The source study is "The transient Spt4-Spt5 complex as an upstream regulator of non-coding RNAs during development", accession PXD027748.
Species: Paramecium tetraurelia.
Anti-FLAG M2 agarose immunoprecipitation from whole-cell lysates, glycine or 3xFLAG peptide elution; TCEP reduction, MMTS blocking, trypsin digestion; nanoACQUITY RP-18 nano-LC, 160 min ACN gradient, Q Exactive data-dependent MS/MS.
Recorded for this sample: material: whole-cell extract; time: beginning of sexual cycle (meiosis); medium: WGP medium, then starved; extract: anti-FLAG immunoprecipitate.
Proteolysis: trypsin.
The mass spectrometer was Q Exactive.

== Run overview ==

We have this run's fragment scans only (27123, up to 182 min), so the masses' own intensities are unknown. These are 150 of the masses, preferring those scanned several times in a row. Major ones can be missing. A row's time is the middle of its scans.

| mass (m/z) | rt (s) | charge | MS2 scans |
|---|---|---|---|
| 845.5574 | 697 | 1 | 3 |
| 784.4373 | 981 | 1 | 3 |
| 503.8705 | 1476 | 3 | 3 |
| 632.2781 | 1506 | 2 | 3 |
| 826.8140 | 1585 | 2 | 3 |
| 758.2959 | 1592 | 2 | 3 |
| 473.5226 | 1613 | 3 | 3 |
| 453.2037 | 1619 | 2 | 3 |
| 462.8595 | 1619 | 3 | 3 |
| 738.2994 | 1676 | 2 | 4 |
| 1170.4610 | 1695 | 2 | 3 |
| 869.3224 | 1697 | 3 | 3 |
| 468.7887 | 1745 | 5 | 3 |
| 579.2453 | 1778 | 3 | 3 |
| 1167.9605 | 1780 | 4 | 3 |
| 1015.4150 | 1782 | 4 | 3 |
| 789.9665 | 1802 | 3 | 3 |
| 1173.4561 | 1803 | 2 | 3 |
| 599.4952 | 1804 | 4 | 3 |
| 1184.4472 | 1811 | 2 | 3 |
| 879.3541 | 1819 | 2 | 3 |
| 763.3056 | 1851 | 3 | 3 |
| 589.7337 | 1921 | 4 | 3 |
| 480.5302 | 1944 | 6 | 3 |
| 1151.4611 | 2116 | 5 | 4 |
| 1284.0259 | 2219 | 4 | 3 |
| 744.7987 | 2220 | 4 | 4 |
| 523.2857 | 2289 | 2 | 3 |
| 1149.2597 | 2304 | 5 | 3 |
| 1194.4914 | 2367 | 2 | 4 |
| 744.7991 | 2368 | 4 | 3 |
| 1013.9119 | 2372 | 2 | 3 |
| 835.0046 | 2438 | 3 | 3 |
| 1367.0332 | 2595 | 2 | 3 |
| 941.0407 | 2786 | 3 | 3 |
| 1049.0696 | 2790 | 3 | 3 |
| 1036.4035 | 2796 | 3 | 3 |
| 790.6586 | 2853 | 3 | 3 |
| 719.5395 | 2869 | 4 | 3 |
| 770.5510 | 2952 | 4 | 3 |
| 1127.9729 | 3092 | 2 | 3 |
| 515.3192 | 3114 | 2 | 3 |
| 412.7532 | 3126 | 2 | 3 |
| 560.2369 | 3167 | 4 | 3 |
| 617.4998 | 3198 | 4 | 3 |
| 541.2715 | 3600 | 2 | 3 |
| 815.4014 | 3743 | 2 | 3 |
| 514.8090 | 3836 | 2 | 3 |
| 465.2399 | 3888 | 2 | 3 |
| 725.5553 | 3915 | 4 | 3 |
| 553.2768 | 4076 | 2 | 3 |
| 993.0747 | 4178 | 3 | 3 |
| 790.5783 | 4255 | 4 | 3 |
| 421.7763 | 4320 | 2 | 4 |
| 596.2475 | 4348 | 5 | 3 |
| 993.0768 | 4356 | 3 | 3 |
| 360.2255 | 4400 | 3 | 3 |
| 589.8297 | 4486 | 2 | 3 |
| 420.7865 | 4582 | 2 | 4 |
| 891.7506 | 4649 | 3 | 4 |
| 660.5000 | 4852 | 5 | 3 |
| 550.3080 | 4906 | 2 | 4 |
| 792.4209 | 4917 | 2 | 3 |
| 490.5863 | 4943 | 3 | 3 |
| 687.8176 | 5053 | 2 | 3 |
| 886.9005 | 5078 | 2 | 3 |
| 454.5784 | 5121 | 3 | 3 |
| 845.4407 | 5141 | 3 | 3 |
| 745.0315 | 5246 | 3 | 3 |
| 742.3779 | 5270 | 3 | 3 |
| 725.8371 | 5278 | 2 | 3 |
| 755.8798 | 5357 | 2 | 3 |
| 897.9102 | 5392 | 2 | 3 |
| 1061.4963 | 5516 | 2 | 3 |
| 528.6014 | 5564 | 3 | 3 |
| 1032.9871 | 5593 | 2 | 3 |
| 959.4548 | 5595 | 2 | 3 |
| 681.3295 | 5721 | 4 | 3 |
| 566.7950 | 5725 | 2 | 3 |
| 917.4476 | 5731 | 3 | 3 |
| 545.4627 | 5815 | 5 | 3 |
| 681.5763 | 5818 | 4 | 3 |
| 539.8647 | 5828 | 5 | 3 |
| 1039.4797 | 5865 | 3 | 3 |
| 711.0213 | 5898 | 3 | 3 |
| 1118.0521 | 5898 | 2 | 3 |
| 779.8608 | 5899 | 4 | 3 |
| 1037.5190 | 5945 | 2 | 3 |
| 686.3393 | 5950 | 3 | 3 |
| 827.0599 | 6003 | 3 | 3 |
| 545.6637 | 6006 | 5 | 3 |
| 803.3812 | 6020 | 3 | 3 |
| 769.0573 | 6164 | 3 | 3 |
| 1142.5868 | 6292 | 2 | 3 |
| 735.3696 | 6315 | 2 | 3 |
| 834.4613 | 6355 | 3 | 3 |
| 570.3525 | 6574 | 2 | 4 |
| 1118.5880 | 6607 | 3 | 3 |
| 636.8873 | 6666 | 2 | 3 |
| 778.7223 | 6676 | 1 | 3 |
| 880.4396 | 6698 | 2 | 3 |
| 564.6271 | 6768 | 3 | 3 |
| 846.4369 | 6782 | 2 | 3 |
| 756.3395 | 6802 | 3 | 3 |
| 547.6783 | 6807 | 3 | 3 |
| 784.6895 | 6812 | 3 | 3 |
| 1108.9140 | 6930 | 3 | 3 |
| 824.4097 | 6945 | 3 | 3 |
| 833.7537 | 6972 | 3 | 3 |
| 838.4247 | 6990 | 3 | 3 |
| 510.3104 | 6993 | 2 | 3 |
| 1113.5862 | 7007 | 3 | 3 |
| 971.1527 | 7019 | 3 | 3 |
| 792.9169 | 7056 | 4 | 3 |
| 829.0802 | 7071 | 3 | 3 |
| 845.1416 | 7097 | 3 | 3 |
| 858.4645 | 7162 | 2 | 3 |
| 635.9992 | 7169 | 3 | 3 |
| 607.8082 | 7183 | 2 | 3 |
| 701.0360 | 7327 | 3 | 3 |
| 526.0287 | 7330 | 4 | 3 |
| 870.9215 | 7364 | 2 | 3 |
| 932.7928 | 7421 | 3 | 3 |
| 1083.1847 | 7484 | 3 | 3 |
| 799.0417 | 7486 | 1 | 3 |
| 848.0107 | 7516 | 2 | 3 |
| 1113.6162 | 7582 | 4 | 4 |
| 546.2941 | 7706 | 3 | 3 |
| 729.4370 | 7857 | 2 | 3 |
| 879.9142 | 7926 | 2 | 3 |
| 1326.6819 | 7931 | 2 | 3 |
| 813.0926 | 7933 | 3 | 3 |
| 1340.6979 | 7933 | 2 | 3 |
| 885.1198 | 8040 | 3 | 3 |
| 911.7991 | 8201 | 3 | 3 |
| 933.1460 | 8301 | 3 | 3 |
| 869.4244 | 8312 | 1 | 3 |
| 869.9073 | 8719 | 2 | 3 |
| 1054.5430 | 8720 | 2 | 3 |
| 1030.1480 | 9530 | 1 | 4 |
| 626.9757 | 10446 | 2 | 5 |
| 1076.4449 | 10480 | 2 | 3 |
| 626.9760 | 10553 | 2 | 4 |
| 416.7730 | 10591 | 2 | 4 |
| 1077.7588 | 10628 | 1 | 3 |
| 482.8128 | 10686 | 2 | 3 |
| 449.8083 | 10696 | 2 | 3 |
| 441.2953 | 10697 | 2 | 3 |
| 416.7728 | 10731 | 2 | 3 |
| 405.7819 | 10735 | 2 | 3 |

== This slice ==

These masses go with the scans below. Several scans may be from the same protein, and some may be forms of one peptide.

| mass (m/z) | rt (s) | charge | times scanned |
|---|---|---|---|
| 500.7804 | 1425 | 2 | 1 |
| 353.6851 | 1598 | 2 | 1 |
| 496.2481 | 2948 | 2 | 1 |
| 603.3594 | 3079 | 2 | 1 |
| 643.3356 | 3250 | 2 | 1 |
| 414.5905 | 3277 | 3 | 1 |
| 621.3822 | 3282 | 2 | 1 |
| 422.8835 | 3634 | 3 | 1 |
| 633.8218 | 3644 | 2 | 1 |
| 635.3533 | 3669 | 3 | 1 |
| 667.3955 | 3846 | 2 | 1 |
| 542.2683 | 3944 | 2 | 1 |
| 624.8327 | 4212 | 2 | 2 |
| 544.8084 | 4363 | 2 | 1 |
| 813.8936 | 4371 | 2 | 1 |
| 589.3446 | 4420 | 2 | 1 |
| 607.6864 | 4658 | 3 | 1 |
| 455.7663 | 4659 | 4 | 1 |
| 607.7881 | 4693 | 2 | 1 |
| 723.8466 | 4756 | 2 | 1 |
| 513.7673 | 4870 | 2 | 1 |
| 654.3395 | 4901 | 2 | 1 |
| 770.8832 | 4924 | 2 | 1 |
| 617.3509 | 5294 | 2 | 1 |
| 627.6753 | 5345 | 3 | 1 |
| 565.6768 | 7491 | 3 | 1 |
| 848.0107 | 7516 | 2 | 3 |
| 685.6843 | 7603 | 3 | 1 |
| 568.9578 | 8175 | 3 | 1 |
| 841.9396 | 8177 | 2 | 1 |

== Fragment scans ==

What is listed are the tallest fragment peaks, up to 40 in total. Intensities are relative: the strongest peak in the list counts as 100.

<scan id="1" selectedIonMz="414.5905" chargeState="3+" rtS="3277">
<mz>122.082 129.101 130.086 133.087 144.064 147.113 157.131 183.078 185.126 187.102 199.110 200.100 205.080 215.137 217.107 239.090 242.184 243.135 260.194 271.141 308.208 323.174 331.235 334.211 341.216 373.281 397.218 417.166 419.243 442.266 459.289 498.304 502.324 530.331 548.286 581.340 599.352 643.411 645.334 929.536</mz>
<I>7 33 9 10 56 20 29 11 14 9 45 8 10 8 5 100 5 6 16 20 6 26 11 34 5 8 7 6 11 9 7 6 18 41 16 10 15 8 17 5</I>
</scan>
First choice: AIKGQTLAQALK (prob. 50%); or ALKGQTLAQALK (prob. 50%)
I/L variants: identical fragment masses.
From: Large ribosomal subunit protein uL22 (GSPATT00009809001, A0CRS7)
Peak labels (first sequence): 129.10 y1-H2O+ | 130.09 y1-NH3+ | 147.11 y1+ | 157.13 a2+ | 185.13 b2+ | 242.18 y2-H2O+ | 260.19 y2+ | 271.14 int AQA | 331.24 y3+ | 442.27 y4-NH3+ | 459.29 y4+ | 498.30 b5+ | 530.33 y5+ | 581.34 b6-H2O+ | 599.35 b6+ | 643.41 y6+ | 929.54 y9+

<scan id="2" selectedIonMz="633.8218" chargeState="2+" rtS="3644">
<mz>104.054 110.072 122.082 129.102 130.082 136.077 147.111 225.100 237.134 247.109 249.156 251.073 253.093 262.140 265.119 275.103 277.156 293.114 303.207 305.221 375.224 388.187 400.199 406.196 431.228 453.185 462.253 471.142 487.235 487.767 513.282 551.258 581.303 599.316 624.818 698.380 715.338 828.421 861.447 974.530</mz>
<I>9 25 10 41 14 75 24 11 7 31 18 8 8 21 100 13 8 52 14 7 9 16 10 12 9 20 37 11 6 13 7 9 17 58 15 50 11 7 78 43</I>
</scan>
First choice: EYLYVHSLDK (prob. 99%)
From: Large ribosomal subunit protein eL22 (GSPATT00021914001, A0E0C9)
Peak labels: 110.07 H immonium | 129.10 y1-H2O+ | 136.08 Y immonium | 147.11 y1+ | 225.10 int HS | 237.13 int VH | 262.14 y2+ | 265.12 a2+ | 275.10 b2-H2O+ | 277.16 int YL | 293.11 b2+ | 375.22 y3+ | 388.19 b3-H2O+ | 400.20 int YVH | 406.20 b3+ | 431.23 y7++ | 462.25 y4+ | 487.77 y8++ | 513.28 int LYVH | 551.26 b4-H2O+ | 581.30 y5-H2O+ | 599.32 y5+ | 624.82 p-H2O++ | 698.38 y6+ | 861.45 y7+ | 974.53 y8+

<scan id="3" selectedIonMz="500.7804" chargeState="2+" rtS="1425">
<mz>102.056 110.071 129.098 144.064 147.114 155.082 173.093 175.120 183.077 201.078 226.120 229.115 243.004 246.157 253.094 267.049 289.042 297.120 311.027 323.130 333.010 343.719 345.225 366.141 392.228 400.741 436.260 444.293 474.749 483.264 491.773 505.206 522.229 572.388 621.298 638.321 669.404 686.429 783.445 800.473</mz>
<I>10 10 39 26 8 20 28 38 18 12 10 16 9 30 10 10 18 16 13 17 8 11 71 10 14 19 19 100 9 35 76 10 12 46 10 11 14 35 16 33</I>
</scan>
First choice: EANNKVVAR (prob. 99%)
From: Large ribosomal subunit protein uL22 (GSPATT00009809001, A0CRS7)
Peak labels: 102.06 a1+ | 173.09 a2+ | 175.12 y1+ | 183.08 b2-H2O+ | 246.16 y2+ | 297.12 b3-H2O+ | 343.72 y6++ | 345.23 y3+ | 392.23 y7-NH3++ | 400.74 y7++ | 436.26 y8++ | 444.29 y4+ | 491.77 p-H2O++ | 572.39 y5+ | 638.32 b6-H2O+ | 669.40 y6-NH3+ | 686.43 y6+ | 783.45 y7-NH3+ | 800.47 y7+

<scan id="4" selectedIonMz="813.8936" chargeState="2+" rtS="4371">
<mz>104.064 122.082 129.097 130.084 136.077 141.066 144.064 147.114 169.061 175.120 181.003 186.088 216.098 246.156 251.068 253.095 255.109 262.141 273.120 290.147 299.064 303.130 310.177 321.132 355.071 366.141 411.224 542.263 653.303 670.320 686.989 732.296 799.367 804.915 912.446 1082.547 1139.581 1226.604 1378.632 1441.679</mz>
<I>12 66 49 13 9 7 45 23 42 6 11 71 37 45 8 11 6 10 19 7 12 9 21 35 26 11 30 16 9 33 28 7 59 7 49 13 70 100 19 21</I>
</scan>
First choice: GQSQSGGLIEQMTYK (prob. 99%)
From: Uncharacterized protein (GSPATT00005249001, A0BPN2)
Peak labels: 130.08 y1-NH3+ | 136.08 Y immonium | 147.11 y1+ | 169.06 b2-NH3+ | 186.09 b2+ | 216.10 int QS | 255.11 b3-H2O+ | 273.12 b3+ | 303.13 int SQS | 310.18 y2+ | 411.22 y3+ | 542.26 y4+ | 653.30 y5-NH3+ | 670.32 y5+ | 799.37 y6+ | 912.45 y7+ | 1082.55 y9+ | 1139.58 y10+ | 1226.60 y11+ | 1441.68 y13+

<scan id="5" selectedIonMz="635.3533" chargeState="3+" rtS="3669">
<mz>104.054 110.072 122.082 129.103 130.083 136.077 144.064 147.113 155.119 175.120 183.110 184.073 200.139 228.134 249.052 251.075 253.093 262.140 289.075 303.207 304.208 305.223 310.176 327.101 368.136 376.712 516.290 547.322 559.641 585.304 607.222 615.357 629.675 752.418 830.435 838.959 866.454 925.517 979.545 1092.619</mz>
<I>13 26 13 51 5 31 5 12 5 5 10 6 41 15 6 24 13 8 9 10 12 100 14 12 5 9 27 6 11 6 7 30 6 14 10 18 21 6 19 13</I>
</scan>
First choice: NLNNDKLIINHVQVNR (prob. 99%)
From: a variant or close relative of Large ribosomal subunit protein uL22 (GSPATT00009809001, A0CRS7)
Peak labels: 110.07 H immonium | 175.12 y1+ | 200.14 a2+ | 228.13 b2+ | 376.71 y6++ | 516.29 y4+ | 559.64 y14+++ | 615.36 y5+ | 629.68 p-NH3+++ | 752.42 y6+ | 838.96 y14++ | 866.45 y7+ | 925.52 b8+ | 979.55 y8+ | 1092.62 y9+

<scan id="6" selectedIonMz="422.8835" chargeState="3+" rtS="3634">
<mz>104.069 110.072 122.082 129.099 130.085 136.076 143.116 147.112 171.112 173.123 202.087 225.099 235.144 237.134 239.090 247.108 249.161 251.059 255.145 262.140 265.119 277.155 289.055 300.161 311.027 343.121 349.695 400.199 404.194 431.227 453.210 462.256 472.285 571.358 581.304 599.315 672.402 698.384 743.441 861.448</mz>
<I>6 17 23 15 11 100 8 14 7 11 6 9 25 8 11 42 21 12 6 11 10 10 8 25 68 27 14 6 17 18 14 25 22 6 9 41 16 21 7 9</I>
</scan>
The same neutral mass as scan 2, in a different charge state and at about the same time. Shared peaks include that scan's y1+, y2+, y4+, y5+, y6+, y7+ and y7++.
First choice: EYLYVHSLDK (prob. 99%)
From: Large ribosomal subunit protein eL22 (GSPATT00021914001, A0E0C9)
Peak labels: 110.07 H immonium | 130.09 y1-NH3+ | 136.08 Y immonium | 147.11 y1+ | 225.10 int HS | 237.13 int VH | 249.16 int YL-CO | 262.14 y2+ | 265.12 a2+ | 277.16 int YL | 300.16 y5++ | 349.70 y6++ | 400.20 int YVH | 431.23 y7++ | 453.21 int HSLD | 462.26 y4+ | 581.30 y5-H2O+ | 599.32 y5+ | 698.38 y6+ | 861.45 y7+

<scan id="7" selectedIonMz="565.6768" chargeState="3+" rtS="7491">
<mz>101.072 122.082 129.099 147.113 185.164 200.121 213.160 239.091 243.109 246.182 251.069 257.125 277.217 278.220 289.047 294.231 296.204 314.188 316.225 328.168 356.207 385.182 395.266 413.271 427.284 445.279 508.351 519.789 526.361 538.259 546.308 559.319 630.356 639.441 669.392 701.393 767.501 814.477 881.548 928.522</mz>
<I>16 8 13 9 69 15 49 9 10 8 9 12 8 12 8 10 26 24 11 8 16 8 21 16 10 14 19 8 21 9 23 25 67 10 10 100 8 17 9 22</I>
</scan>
First choice: IVLSLLQNLAANAQVK (prob. 99%)
From: Large ribosomal subunit protein uL22 (GSPATT00009809001, A0CRS7)
Peak labels: 101.07 Q immonium | 147.11 y1+ | 185.16 a2+ | 213.16 b2+ | 243.11 int QN | 246.18 y2+ | 257.13 int AAN | 385.18 int ANAQ | 395.27 b4-H2O+ | 413.27 b4+ | 445.28 y4+ | 508.35 b5-H2O+ | 526.36 b5+ | 559.32 y5+ | 630.36 y6+ | 639.44 b6+ | 701.39 y7+ | 767.50 b7+ | 814.48 y8+ | 881.55 b8+ | 928.52 y9+

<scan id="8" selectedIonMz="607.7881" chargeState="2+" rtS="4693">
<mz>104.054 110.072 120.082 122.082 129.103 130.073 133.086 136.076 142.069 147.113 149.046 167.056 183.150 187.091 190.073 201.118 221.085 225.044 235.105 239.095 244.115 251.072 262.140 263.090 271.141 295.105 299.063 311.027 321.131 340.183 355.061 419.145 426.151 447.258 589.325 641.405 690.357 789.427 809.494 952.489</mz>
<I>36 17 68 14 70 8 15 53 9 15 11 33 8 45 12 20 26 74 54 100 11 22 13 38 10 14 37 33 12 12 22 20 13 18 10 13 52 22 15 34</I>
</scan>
First choice: MMYVGWAQTK (prob. 99%)
From: Polyadenylate-binding protein (GSPATT00036448001, A0CA51)
Peak labels: 104.05 M immonium | 129.10 y1-H2O+ | 136.08 Y immonium | 147.11 y1+ | 263.09 b2+ | 426.15 b3+ | 447.26 y4+ | 690.36 y6+ | 789.43 y7+ | 952.49 y8+

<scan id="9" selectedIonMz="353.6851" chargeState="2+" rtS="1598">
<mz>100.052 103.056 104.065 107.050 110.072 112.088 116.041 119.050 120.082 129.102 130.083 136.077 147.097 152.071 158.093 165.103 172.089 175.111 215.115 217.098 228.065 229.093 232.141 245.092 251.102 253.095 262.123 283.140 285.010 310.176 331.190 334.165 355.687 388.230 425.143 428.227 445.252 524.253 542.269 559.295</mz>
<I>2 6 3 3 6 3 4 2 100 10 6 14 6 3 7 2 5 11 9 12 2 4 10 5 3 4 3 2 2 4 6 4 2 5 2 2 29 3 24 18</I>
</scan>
First choice: FNGGVGR (prob. 99%)
From: Large ribosomal subunit protein uL22 (GSPATT00009809001, A0CRS7)
Peak labels: 112.09 R-NH3 immonium | 120.08 F immonium | 158.09 y1-NH3+ | 215.12 y2-NH3+ | 229.09 int NGG | 232.14 y2+ | 245.09 b2-NH3+ | 388.23 y4+ | 428.23 y5-NH3+ | 445.25 y5+ | 542.27 y6-NH3+ | 559.30 y6+

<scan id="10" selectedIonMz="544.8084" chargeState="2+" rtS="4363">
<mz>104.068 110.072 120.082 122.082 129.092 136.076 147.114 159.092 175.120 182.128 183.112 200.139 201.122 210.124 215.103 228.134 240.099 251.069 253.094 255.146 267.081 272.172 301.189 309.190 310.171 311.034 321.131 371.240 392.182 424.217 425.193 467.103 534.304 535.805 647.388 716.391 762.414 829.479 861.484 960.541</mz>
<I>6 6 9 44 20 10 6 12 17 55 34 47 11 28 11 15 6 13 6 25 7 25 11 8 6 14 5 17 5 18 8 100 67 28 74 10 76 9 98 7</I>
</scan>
First choice: QVVDIYVPR (prob. 99%)
From: 40S ribosomal protein S21 (GSPATT00032879001, A0BWW0)
Peak labels: 136.08 Y immonium | 175.12 y1+ | 200.14 a2+ | 210.12 b2-H2O+ | 215.10 int VD | 228.13 b2+ | 255.15 y2-NH3+ | 272.17 y2+ | 309.19 b3-H2O+ | 371.24 y3+ | 392.18 int DIY | 424.22 b4-H2O+ | 534.30 y4+ | 535.81 p-H2O++ | 647.39 y5+ | 762.41 y6+ | 861.48 y7+

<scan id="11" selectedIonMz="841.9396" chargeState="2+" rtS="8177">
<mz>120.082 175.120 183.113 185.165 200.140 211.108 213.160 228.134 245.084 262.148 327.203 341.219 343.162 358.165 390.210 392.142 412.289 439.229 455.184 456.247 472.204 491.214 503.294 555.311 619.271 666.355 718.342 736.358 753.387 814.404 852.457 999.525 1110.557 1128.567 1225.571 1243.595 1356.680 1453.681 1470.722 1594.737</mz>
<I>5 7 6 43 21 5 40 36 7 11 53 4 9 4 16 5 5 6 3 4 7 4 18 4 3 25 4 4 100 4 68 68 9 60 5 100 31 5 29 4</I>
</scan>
First choice: VLNLDEFVSYLQSR (prob. 99%)
From: Large ribosomal subunit protein eL22 (GSPATT00021914001, A0E0C9)
Peak labels: 120.08 F immonium | 175.12 y1+ | 185.17 a2+ | 200.14 int LN-CO | 213.16 b2+ | 228.13 int LN | 262.15 y2+ | 327.20 b3+ | 341.22 int LNL | 343.16 int NLD | 390.21 y3+ | 392.14 int DEF | 456.25 int LNLD | 472.20 int NLDE | 491.21 int DEFV | 503.29 y4+ | 555.31 b5+ | 666.36 y5+ | 736.36 y6-NH3+ | 753.39 y6+ | 814.40 b7-NH3+ | 852.46 y7+ | 999.53 y8+ | 1110.56 y9-H2O+ | 1128.57 y9+ | 1243.60 y10+ | 1356.68 y11+ | 1470.72 y12+

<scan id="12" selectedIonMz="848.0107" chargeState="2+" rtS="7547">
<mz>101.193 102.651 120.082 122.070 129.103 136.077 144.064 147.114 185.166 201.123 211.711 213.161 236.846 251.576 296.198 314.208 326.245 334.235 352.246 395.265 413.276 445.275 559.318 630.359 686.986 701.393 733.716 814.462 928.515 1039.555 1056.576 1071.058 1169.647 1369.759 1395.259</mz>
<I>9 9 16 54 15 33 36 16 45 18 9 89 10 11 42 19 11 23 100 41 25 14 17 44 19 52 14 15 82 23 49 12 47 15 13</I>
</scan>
Same neutral mass as scan 7, in a different charge state. Shared peaks include scan 7's b2+, b4+, y1+, y4+, y5+, y6+, y7+ and y9+.
First choice: IVLSLLQNLAANAQVK (prob. 99%)
From: Large ribosomal subunit protein uL22 (GSPATT00009809001, A0CRS7)
Peak labels: 129.10 y1-H2O+ | 147.11 y1+ | 185.17 a2+ | 201.12 int LS | 213.16 b2+ | 296.20 int LSL-H2O | 314.21 int LSL | 326.25 b3+ | 395.27 b4-H2O+ | 413.28 b4+ | 445.28 y4+ | 559.32 y5+ | 630.36 y6+ | 701.39 y7+ | 928.52 y9+ | 1039.56 y10-NH3+ | 1056.58 y10+ | 1169.65 y11+ | 1369.76 y13+

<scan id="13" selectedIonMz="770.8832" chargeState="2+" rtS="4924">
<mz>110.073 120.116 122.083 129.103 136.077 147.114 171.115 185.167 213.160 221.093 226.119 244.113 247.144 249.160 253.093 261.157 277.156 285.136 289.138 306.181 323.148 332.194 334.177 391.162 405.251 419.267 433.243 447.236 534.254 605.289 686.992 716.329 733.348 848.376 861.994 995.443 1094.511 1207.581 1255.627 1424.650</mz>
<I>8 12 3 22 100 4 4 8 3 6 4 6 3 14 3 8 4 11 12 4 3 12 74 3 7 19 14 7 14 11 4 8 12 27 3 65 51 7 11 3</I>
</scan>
First choice: IGYIVFDQASDANK (prob. 99%)
From: Polyadenylate-binding protein (GSPATT00036448001, A0CA51)
Peak labels: 129.10 y1-H2O+ | 136.08 Y immonium | 147.11 y1+ | 171.12 b2+ | 185.17 int IV-CO | 213.16 int IV | 221.09 int GY | 247.14 int VF | 249.16 int YI-CO | 261.16 y2+ | 277.16 int YI | 306.18 a3+ | 332.19 y3+ | 334.18 b3+ | 391.16 int FDQ | 433.24 int GYIV | 534.25 y5+ | 605.29 y6+ | 716.33 y7-NH3+ | 733.35 y7+ | 848.38 y8+ | 995.44 y9+ | 1094.51 y10+

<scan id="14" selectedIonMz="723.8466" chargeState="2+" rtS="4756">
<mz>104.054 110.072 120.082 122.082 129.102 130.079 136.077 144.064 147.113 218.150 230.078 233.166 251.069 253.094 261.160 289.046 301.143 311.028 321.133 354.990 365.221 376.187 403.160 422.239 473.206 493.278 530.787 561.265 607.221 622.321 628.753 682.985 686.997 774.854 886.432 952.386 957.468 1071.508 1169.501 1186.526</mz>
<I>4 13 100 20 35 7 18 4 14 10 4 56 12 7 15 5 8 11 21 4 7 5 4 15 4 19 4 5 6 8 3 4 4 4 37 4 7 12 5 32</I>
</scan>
First choice: FLDNAYTEAGFAK (prob. 99%)
From: Uncharacterized protein (GSPATT00005249001, A0BPN2)
Peak labels: 120.08 F immonium | 129.10 y1-H2O+ | 136.08 Y immonium | 147.11 y1+ | 218.15 y2+ | 230.08 int DN | 233.17 a2+ | 261.16 b2+ | 365.22 y3+ | 376.19 b3+ | 422.24 y4+ | 473.21 b4-NH3+ | 493.28 y5+ | 561.27 b5+ | 622.32 y6+ | 886.43 y8+ | 957.47 y9+ | 1071.51 y10+ | 1169.50 y11-NH3+ | 1186.53 y11+

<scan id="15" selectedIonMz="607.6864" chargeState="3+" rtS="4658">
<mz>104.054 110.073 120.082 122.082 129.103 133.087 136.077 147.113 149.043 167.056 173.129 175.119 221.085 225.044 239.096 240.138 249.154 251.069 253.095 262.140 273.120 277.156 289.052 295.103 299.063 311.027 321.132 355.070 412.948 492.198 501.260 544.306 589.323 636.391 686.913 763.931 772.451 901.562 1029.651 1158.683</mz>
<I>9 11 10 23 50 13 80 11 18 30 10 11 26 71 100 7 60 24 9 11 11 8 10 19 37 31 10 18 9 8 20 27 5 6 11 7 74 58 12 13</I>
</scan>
First choice: YIGNTLEKPQFLLKR via the M+1 peak (prob. 99%)
From: Uncharacterized protein (GSPATT00005249001, A0BPN2)
Peak labels: 120.08 F immonium | 136.08 Y immonium | 175.12 y1+ | 273.12 int GNT | 277.16 b2+ | 636.39 y10++ | 686.91 y11++ | 763.93 y13-NH3++ | 772.45 y13++ | 901.56 y7+ | 1029.65 y8+ | 1158.68 y9+

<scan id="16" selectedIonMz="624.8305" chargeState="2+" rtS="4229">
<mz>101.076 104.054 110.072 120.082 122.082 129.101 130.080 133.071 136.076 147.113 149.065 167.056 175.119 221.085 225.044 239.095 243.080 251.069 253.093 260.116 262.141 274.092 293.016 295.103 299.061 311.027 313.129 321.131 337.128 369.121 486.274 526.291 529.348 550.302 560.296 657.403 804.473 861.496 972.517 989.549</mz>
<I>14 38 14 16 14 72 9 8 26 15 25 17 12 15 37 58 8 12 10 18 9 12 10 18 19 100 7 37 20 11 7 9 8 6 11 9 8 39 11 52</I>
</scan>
First choice: MQQGFQQIIR (prob. 99%)
From: Polyadenylate-binding protein (GSPATT00036448001, A0CA51)
Peak labels: 104.05 M immonium | 120.08 F immonium | 175.12 y1+ | 243.08 b2-NH3+ | 529.35 y4+ | 657.40 y5+ | 804.47 y6+ | 861.50 y7+ | 972.52 y8-NH3+ | 989.55 y8+

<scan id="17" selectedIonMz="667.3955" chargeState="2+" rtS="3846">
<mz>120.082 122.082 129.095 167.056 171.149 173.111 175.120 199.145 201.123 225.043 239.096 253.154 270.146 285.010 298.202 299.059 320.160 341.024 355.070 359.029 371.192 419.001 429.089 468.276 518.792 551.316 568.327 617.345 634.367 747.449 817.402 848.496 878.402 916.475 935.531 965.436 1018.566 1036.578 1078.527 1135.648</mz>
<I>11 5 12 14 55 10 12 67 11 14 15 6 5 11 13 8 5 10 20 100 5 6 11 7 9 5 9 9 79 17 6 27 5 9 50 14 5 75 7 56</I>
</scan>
First choice: VVVTSTIPFSKR (prob. 99%)
From: Large ribosomal subunit protein eL22 (GSPATT00021914001, A0E0C9)
Peak labels: 120.08 F immonium | 171.15 a2+ | 175.12 y1+ | 199.15 b2+ | 201.12 int VT | 468.28 y8++ | 518.79 y9++ | 568.33 y10++ | 617.35 y5-NH3+ | 634.37 y5+ | 747.45 y6+ | 848.50 y7+ | 935.53 y8+ | 1018.57 y9-H2O+ | 1036.58 y9+ | 1135.65 y10+

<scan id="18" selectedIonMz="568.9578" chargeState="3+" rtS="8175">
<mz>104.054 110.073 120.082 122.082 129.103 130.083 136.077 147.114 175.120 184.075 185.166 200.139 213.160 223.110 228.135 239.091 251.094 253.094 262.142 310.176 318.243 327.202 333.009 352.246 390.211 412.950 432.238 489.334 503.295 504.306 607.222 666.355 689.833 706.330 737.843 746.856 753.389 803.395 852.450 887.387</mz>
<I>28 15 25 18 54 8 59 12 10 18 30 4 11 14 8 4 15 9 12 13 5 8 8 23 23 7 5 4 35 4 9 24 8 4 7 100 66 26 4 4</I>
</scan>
Against scan 11, the neutral mass is about 21.99 Da heavier. Recurring here: scan 11's b2+, b3+, y1+, y3+, y4+, y5+, y6+ and y7+.
First choice: VLNLDEFVSYLQSR and a sodium ion in place of a proton (+21.982 Da), position not fixed by the fragments (prob. 90%)
From: Large ribosomal subunit protein eL22 (GSPATT00021914001, A0E0C9)
Peak labels: 120.08 F immonium | 136.08 Y immonium | 175.12 y1+ | 185.17 a2+ | 200.14 int LN-CO | 213.16 b2+ | 228.14 int LN | 310.18 b3-NH3+ | 327.20 b3+ | 390.21 y3+ | 503.30 y4+ | 666.36 y5+ | 689.83 y11++ | 706.33 b6+ | 737.84 y12-H2O++ | 746.86 y12++ | 753.39 y6+ | 803.40 y13++ | 852.45 y7+

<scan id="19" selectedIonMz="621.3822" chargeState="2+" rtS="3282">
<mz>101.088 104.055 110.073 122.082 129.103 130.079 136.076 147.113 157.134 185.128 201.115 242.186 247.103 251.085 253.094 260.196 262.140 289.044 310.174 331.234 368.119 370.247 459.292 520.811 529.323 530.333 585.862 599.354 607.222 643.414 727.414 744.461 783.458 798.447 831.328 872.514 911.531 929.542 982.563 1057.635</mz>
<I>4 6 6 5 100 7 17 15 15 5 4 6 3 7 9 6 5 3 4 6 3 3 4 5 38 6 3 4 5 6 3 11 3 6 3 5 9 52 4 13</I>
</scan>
First choice: AIKGQTLAQALK (prob. 50%); or ALKGQTLAQALK (prob. 50%)
I/L variants: identical fragment masses.
From: Large ribosomal subunit protein uL22 (GSPATT00009809001, A0CRS7)
Peak labels (first sequence): 129.10 y1-H2O+ | 147.11 y1+ | 157.13 a2+ | 185.13 b2+ | 242.19 y2-H2O+ | 260.20 y2+ | 331.23 y3+ | 370.25 b4+ | 459.29 y4+ | 520.81 y10-NH3++ | 529.32 y10++ | 530.33 y5+ | 585.86 y11++ | 599.35 b6+ | 643.41 y6+ | 744.46 y7+ | 872.51 y8+ | 911.53 b9+ | 929.54 y9+ | 982.56 b10+ | 1057.64 y10+

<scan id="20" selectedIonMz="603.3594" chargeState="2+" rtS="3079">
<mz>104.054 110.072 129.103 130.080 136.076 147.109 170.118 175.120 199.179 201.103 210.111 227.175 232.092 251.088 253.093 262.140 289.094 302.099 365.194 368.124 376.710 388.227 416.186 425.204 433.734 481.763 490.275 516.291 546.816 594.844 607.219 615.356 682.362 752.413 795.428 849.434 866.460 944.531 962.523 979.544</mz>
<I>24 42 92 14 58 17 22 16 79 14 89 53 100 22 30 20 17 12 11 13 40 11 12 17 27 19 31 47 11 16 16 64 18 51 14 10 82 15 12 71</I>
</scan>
Against scan 5, this peptide measures about 698.33 Da lighter. Recurring here: that scan's y1+, y4+, y5+, y6+, y6++, y7+ and y8+.
First choice: LIINHVQVNR (prob. 99%)
From: Large ribosomal subunit protein uL22 (GSPATT00009809001, A0CRS7)
Peak labels: 110.07 H immonium | 175.12 y1+ | 199.18 a2+ | 227.18 b2+ | 365.19 int INH | 376.71 y6++ | 388.23 y3+ | 433.73 y7++ | 481.76 y8-NH3++ | 490.28 y8++ | 516.29 y4+ | 546.82 y9++ | 594.84 p-NH3++ | 615.36 y5+ | 752.41 y6+ | 849.43 y7-NH3+ | 866.46 y7+ | 962.52 y8-NH3+ | 979.54 y8+

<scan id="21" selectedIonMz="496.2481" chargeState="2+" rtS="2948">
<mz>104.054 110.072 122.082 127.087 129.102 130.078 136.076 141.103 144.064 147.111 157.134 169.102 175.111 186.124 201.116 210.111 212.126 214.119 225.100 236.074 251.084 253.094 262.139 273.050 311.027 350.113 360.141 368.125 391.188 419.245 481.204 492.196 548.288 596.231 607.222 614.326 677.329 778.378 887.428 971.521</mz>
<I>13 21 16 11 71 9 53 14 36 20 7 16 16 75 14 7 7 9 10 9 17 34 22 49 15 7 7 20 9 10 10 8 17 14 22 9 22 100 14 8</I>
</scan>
First choice: NVTEEMIR (prob. 80%); or another sequence or form (prob. 20%)
From: Polyadenylate-binding protein (GSPATT00036448001, A0CA51), if the peptide is right
Peak labels: 104.05 M immonium | 186.12 a2+ | 214.12 b2+ | 360.14 int TEE | 419.25 y3+ | 548.29 y4+ | 677.33 y5+ | 778.38 y6+

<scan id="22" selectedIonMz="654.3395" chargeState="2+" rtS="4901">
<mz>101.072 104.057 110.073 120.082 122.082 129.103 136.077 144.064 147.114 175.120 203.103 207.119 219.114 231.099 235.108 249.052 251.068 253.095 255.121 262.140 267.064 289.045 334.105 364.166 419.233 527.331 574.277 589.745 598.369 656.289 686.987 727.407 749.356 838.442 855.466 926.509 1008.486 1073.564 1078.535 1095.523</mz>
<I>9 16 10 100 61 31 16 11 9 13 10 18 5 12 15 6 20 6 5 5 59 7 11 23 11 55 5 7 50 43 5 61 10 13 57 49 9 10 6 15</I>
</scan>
First choice: FSFAQEAPAIAR (prob. 99%)
From: Uncharacterized protein (GSPATT00005249001, A0BPN2)
Peak labels: 101.07 Q immonium | 120.08 F immonium | 175.12 y1+ | 219.11 int FA | 235.11 b2+ | 364.17 b3-H2O+ | 419.23 y8-H2O++ | 527.33 y5+ | 598.37 y6+ | 727.41 y7+ | 838.44 y8-NH3+ | 855.47 y8+ | 926.51 y9+

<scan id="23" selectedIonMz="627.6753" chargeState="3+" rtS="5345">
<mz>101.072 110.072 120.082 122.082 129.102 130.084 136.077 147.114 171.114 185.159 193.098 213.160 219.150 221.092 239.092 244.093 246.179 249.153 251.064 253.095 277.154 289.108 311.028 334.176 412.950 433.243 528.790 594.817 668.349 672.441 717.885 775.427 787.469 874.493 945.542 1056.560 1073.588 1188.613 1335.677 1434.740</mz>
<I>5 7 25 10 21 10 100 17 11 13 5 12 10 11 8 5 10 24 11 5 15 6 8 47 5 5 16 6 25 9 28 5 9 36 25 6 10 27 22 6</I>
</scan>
Relative to scan 13, this peptide measures about 340.25 Da heavier. Shared peaks include scan 13's b2+, b3+ and y1+. Moved by the same mass: scan 13's y3+ to 672.44 (y6+ here), y5+ to 874.49 (y8+ here), y6+ to 945.54 (y9+ here), y7+ to 1073.59 (y10+ here), y8+ to 1188.61 (y11+ here).
First choice: IGYIVFDQASDANKLVK (prob. 99%)
From: Polyadenylate-binding protein (GSPATT00036448001, A0CA51)
Peak labels: 101.07 Q immonium | 120.08 F immonium | 129.10 y1-H2O+ | 130.08 y1-NH3+ | 136.08 Y immonium | 147.11 y1+ | 171.11 b2+ | 193.10 int GY-CO | 213.16 int IV | 221.09 int GY | 244.09 int DQ | 246.18 y2+ | 277.15 int YI | 334.18 b3+ | 433.24 int GYIV | 528.79 y10-NH3++ | 594.82 y11++ | 668.35 y12++ | 672.44 y6+ | 717.89 y13++ | 787.47 y7+ | 874.49 y8+ | 945.54 y9+ | 1056.56 y10-NH3+ | 1073.59 y10+ | 1188.61 y11+ | 1335.68 y12+ | 1434.74 y13+

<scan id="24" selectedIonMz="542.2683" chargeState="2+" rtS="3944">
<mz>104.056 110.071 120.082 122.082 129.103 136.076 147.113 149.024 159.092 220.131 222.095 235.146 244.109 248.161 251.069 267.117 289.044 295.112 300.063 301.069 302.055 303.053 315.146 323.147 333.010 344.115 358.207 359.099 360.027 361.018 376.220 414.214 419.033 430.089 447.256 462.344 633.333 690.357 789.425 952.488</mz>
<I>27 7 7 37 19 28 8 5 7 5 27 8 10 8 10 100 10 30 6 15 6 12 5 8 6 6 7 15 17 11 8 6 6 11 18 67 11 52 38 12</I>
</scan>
Against scan 8, the neutral mass is about 131.04 Da lighter. Shared peaks include that scan's y1+, y4+, y6+, y7+ and y8+. Moved by the same mass: that scan's b3+ to 295.11 (b2+ here).
First choice: MYVGWAQTK (prob. 99%)
From: Polyadenylate-binding protein (GSPATT00036448001, A0CA51)
Peak labels: 129.10 y1-H2O+ | 136.08 Y immonium | 147.11 y1+ | 159.09 W immonium | 244.11 int GW | 248.16 y2+ | 267.12 a2+ | 295.11 b2+ | 315.15 int GWA | 358.21 y3-H2O+ | 376.22 y3+ | 414.21 int VGWA | 447.26 y4+ | 633.33 y5+ | 690.36 y6+ | 789.43 y7+ | 952.49 y8+

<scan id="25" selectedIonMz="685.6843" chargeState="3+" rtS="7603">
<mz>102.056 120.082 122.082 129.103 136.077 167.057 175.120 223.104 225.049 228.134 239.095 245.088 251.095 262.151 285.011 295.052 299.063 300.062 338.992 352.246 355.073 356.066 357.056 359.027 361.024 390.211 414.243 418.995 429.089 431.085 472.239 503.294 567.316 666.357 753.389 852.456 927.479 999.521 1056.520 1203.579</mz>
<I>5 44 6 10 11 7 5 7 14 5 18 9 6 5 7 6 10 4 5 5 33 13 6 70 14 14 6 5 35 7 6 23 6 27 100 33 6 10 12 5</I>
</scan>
Relative to scan 11, the neutral mass is about 372.17 Da heavier. Shared peaks include scan 11's y1+, y2+, y3+, y4+, y5+, y6+, y7+ and y8+. Shifted by that mass: that scan's b5+ to 927.48 (b8+ here).
First choice: EDKVLNLDEFVSYLQSR (prob. 99%)
From: Large ribosomal subunit protein eL22 (GSPATT00021914001, A0E0C9)
Peak labels: 102.06 a1+ | 120.08 F immonium | 136.08 Y immonium | 175.12 y1+ | 228.13 int LN | 262.15 y2+ | 390.21 y3+ | 472.24 b4+ | 503.29 y4+ | 567.32 b5-H2O+ | 666.36 y5+ | 753.39 y6+ | 852.46 y7+ | 927.48 b8+ | 999.52 y8+ | 1056.52 b9+ | 1203.58 b10+

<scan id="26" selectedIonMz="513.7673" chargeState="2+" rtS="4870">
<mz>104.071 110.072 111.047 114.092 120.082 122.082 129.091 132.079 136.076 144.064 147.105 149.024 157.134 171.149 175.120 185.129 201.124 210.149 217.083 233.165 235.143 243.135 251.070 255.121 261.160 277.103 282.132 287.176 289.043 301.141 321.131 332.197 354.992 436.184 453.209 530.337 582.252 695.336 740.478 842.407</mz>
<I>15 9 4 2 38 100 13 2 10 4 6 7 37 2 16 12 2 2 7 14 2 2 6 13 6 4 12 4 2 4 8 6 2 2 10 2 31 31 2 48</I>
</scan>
First choice: ALFLEYDR (prob. 99%)
From: Uncharacterized protein (GSPATT00005249001, A0BPN2)
Peak labels: 120.08 F immonium | 136.08 Y immonium | 157.13 a2+ | 175.12 y1+ | 185.13 b2+ | 233.17 int LF-CO | 243.14 int LE | 261.16 int LF | 332.20 b3+ | 436.18 y3-NH3+ | 453.21 y3+ | 582.25 y4+ | 695.34 y5+ | 842.41 y6+

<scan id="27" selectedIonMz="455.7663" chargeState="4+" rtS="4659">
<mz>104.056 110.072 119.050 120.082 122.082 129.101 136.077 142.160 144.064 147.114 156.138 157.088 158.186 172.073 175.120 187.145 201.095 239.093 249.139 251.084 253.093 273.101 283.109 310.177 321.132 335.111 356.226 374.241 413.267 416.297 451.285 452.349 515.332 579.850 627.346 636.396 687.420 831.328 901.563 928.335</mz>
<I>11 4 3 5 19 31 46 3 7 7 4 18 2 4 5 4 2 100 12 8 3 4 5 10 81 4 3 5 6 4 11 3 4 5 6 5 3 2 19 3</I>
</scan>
First choice: YIGNTLEKPQFLLKR (prob. 90%)
From: Uncharacterized protein (GSPATT00005249001, A0BPN2)
Peak labels: 120.08 F immonium | 136.08 Y immonium | 175.12 y1+ | 374.24 int FLL | 416.30 y3+ | 451.29 y7++ | 515.33 y8++ | 579.85 y9++ | 636.40 y10++ | 901.56 y7+

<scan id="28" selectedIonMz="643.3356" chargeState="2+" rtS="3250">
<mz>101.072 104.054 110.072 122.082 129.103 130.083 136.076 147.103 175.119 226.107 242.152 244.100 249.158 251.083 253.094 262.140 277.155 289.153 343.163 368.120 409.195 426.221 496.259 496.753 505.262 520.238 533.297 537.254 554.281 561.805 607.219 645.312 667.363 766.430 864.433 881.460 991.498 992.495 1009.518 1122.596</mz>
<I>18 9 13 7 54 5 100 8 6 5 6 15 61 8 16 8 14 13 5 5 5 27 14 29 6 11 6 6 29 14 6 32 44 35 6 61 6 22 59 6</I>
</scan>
First choice: YLQDVLQHNR (prob. 99%)
From: Large ribosomal subunit protein uL22 (GSPATT00009809001, A0CRS7)
Peak labels: 101.07 Q immonium | 110.07 H immonium | 136.08 Y immonium | 175.12 y1+ | 242.15 int LQ | 249.16 a2+ | 277.16 b2+ | 343.16 int QDV | 409.20 y3-NH3+ | 426.22 y3+ | 496.26 y8-H2O++ | 496.75 y8-NH3++ | 505.26 y8++ | 520.24 b4+ | 537.25 y4-NH3+ | 554.28 y4+ | 561.81 y9++ | 667.36 y5+ | 766.43 y6+ | 864.43 y7-NH3+ | 881.46 y7+ | 991.50 y8-H2O+ | 992.50 y8-NH3+ | 1009.52 y8+ | 1122.60 y9+

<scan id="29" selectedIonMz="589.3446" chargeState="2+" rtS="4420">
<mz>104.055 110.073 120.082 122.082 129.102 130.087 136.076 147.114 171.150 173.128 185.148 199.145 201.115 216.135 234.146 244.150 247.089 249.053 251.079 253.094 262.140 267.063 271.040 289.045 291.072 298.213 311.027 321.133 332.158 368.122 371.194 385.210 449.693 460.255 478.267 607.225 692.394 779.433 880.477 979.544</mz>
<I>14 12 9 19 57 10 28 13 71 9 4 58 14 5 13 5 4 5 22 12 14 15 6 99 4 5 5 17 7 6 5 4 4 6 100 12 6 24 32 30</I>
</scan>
Against scan 17, the neutral mass is about 156.10 Da lighter. The peaks in common include that scan's b2+. Moved by the same mass: that scan's y5+ to 478.27 (y4+ here), y7+ to 692.39 (y6+ here), y8+ to 779.43 (y7+ here), y9+ to 880.48 (y8+ here), y10+ to 979.54 (y9+ here).
First choice: VVVTSTIPFSK (prob. 99%)
From: Large ribosomal subunit protein eL22 (GSPATT00021914001, A0E0C9)
Peak labels: 120.08 F immonium | 129.10 y1-H2O+ | 130.09 y1-NH3+ | 147.11 y1+ | 171.15 a2+ | 199.15 b2+ | 216.14 y2-H2O+ | 234.15 y2+ | 298.21 b3+ | 460.26 y4-H2O+ | 478.27 y4+ | 692.39 y6+ | 779.43 y7+ | 880.48 y8+ | 979.54 y9+

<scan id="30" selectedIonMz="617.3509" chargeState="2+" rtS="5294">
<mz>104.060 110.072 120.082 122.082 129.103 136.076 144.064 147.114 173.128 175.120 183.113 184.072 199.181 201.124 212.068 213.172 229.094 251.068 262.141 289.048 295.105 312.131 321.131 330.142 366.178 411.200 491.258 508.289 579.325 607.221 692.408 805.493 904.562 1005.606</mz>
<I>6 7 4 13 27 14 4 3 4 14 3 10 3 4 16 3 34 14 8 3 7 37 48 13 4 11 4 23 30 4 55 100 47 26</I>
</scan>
First choice: NNTVILAGYLR (prob. 99%)
From: 40S ribosomal protein S21 (GSPATT00032879001, A0BWW0)
Peak labels: 136.08 Y immonium | 173.13 int TV-CO | 175.12 y1+ | 183.11 int TV-H2O | 201.12 int TV | 212.07 b2-NH3+ | 229.09 b2+ | 312.13 b3-H2O+ | 330.14 b3+ | 411.20 b4-H2O+ | 491.26 y4-NH3+ | 508.29 y4+ | 579.33 y5+ | 692.41 y6+ | 805.49 y7+ | 904.56 y8+ | 1005.61 y9+

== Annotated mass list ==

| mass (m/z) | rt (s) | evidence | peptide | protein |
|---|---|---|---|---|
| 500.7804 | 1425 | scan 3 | EANNKVVAR | Large ribosomal subunit protein uL22 (A0CRS7) |
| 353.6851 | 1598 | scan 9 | FNGGVGR | Large ribosomal subunit protein uL22 (A0CRS7) |
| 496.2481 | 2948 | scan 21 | NVTEEMIR (uncertain) | Polyadenylate-binding protein (A0CA51), if the peptide is right |
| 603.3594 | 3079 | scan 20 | LIINHVQVNR | Large ribosomal subunit protein uL22 (A0CRS7) |
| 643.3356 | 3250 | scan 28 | YLQDVLQHNR | Large ribosomal subunit protein uL22 (A0CRS7) |
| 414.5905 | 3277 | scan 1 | AIKGQTLAQALK (I or L uncertain) | Large ribosomal subunit protein uL22 (A0CRS7) |
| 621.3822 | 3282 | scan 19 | AIKGQTLAQALK (I or L uncertain) | Large ribosomal subunit protein uL22 (A0CRS7) |
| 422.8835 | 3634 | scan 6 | EYLYVHSLDK | Large ribosomal subunit protein eL22 (A0E0C9) |
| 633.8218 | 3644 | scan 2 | EYLYVHSLDK | Large ribosomal subunit protein eL22 (A0E0C9) |
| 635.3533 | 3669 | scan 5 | NLNNDKLIINHVQVNR | a variant or close relative of Large ribosomal subunit protein uL22 (A0CRS7) |
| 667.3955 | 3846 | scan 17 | VVVTSTIPFSKR | Large ribosomal subunit protein eL22 (A0E0C9) |
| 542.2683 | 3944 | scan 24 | MYVGWAQTK | Polyadenylate-binding protein (A0CA51) |
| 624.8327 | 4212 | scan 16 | MQQGFQQIIR | Polyadenylate-binding protein (A0CA51) |
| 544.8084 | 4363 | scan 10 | QVVDIYVPR | 40S ribosomal protein S21 (A0BWW0) |
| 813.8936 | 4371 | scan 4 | GQSQSGGLIEQMTYK | Uncharacterized protein (A0BPN2) |
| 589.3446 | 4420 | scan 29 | VVVTSTIPFSK | Large ribosomal subunit protein eL22 (A0E0C9) |
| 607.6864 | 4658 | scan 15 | YIGNTLEKPQFLLKR via the M+1 peak | Uncharacterized protein (A0BPN2) |
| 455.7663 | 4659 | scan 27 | YIGNTLEKPQFLLKR | Uncharacterized protein (A0BPN2) |
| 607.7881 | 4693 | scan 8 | MMYVGWAQTK | Polyadenylate-binding protein (A0CA51) |
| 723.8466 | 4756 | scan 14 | FLDNAYTEAGFAK | Uncharacterized protein (A0BPN2) |
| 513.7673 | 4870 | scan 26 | ALFLEYDR | Uncharacterized protein (A0BPN2) |
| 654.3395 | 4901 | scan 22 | FSFAQEAPAIAR | Uncharacterized protein (A0BPN2) |
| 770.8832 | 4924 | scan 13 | IGYIVFDQASDANK | Polyadenylate-binding protein (A0CA51) |
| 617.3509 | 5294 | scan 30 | NNTVILAGYLR | 40S ribosomal protein S21 (A0BWW0) |
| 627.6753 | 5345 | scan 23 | IGYIVFDQASDANKLVK | Polyadenylate-binding protein (A0CA51) |
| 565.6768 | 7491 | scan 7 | IVLSLLQNLAANAQVK | Large ribosomal subunit protein uL22 (A0CRS7) |
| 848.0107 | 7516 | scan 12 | IVLSLLQNLAANAQVK | Large ribosomal subunit protein uL22 (A0CRS7) |
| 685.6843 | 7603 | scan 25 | EDKVLNLDEFVSYLQSR | Large ribosomal subunit protein eL22 (A0E0C9) |
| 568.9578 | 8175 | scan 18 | VLNLDEFVSYLQSR plus a sodium ion in place of a proton (+21.982 Da), site not determined | Large ribosomal subunit protein eL22 (A0E0C9) |
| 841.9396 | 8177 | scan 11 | VLNLDEFVSYLQSR | Large ribosomal subunit protein eL22 (A0E0C9) |

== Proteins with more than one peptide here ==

- Scans 1, 3, 5, 7, 9, 12, 19, 20 and 28: 7 peptides of Large ribosomal subunit protein uL22 (GSPATT00009809001, A0CRS7) or of its close relatives.
- Scans 2, 6, 11, 17, 18, 25 and 29: 5 peptides of Large ribosomal subunit protein eL22 (GSPATT00021914001, A0E0C9). These scans cover residues 28-44, 67-78 and 95-104 of its 122 residues.
- Scans 4, 14, 15, 22, 26 and 27: 5 peptides of Uncharacterized protein (GSPATT00005249001, A0BPN2). These scans cover residues 73-80, 108-134, 147-159 and 1034-1048 of its 2235 residues.
- Scans 8, 13, 16, 23 and 24: 5 peptides of Polyadenylate-binding protein (GSPATT00036448001, A0CA51). These scans cover residues 322-331 and 381-407 of its 623 residues. Scan 21 may belong here too.
- Scans 10 and 30: 2 peptides of 40S ribosomal protein S21 (GSPATT00032879001, A0BWW0). These scans cover residues 7-15 and 49-59 of its 147 residues.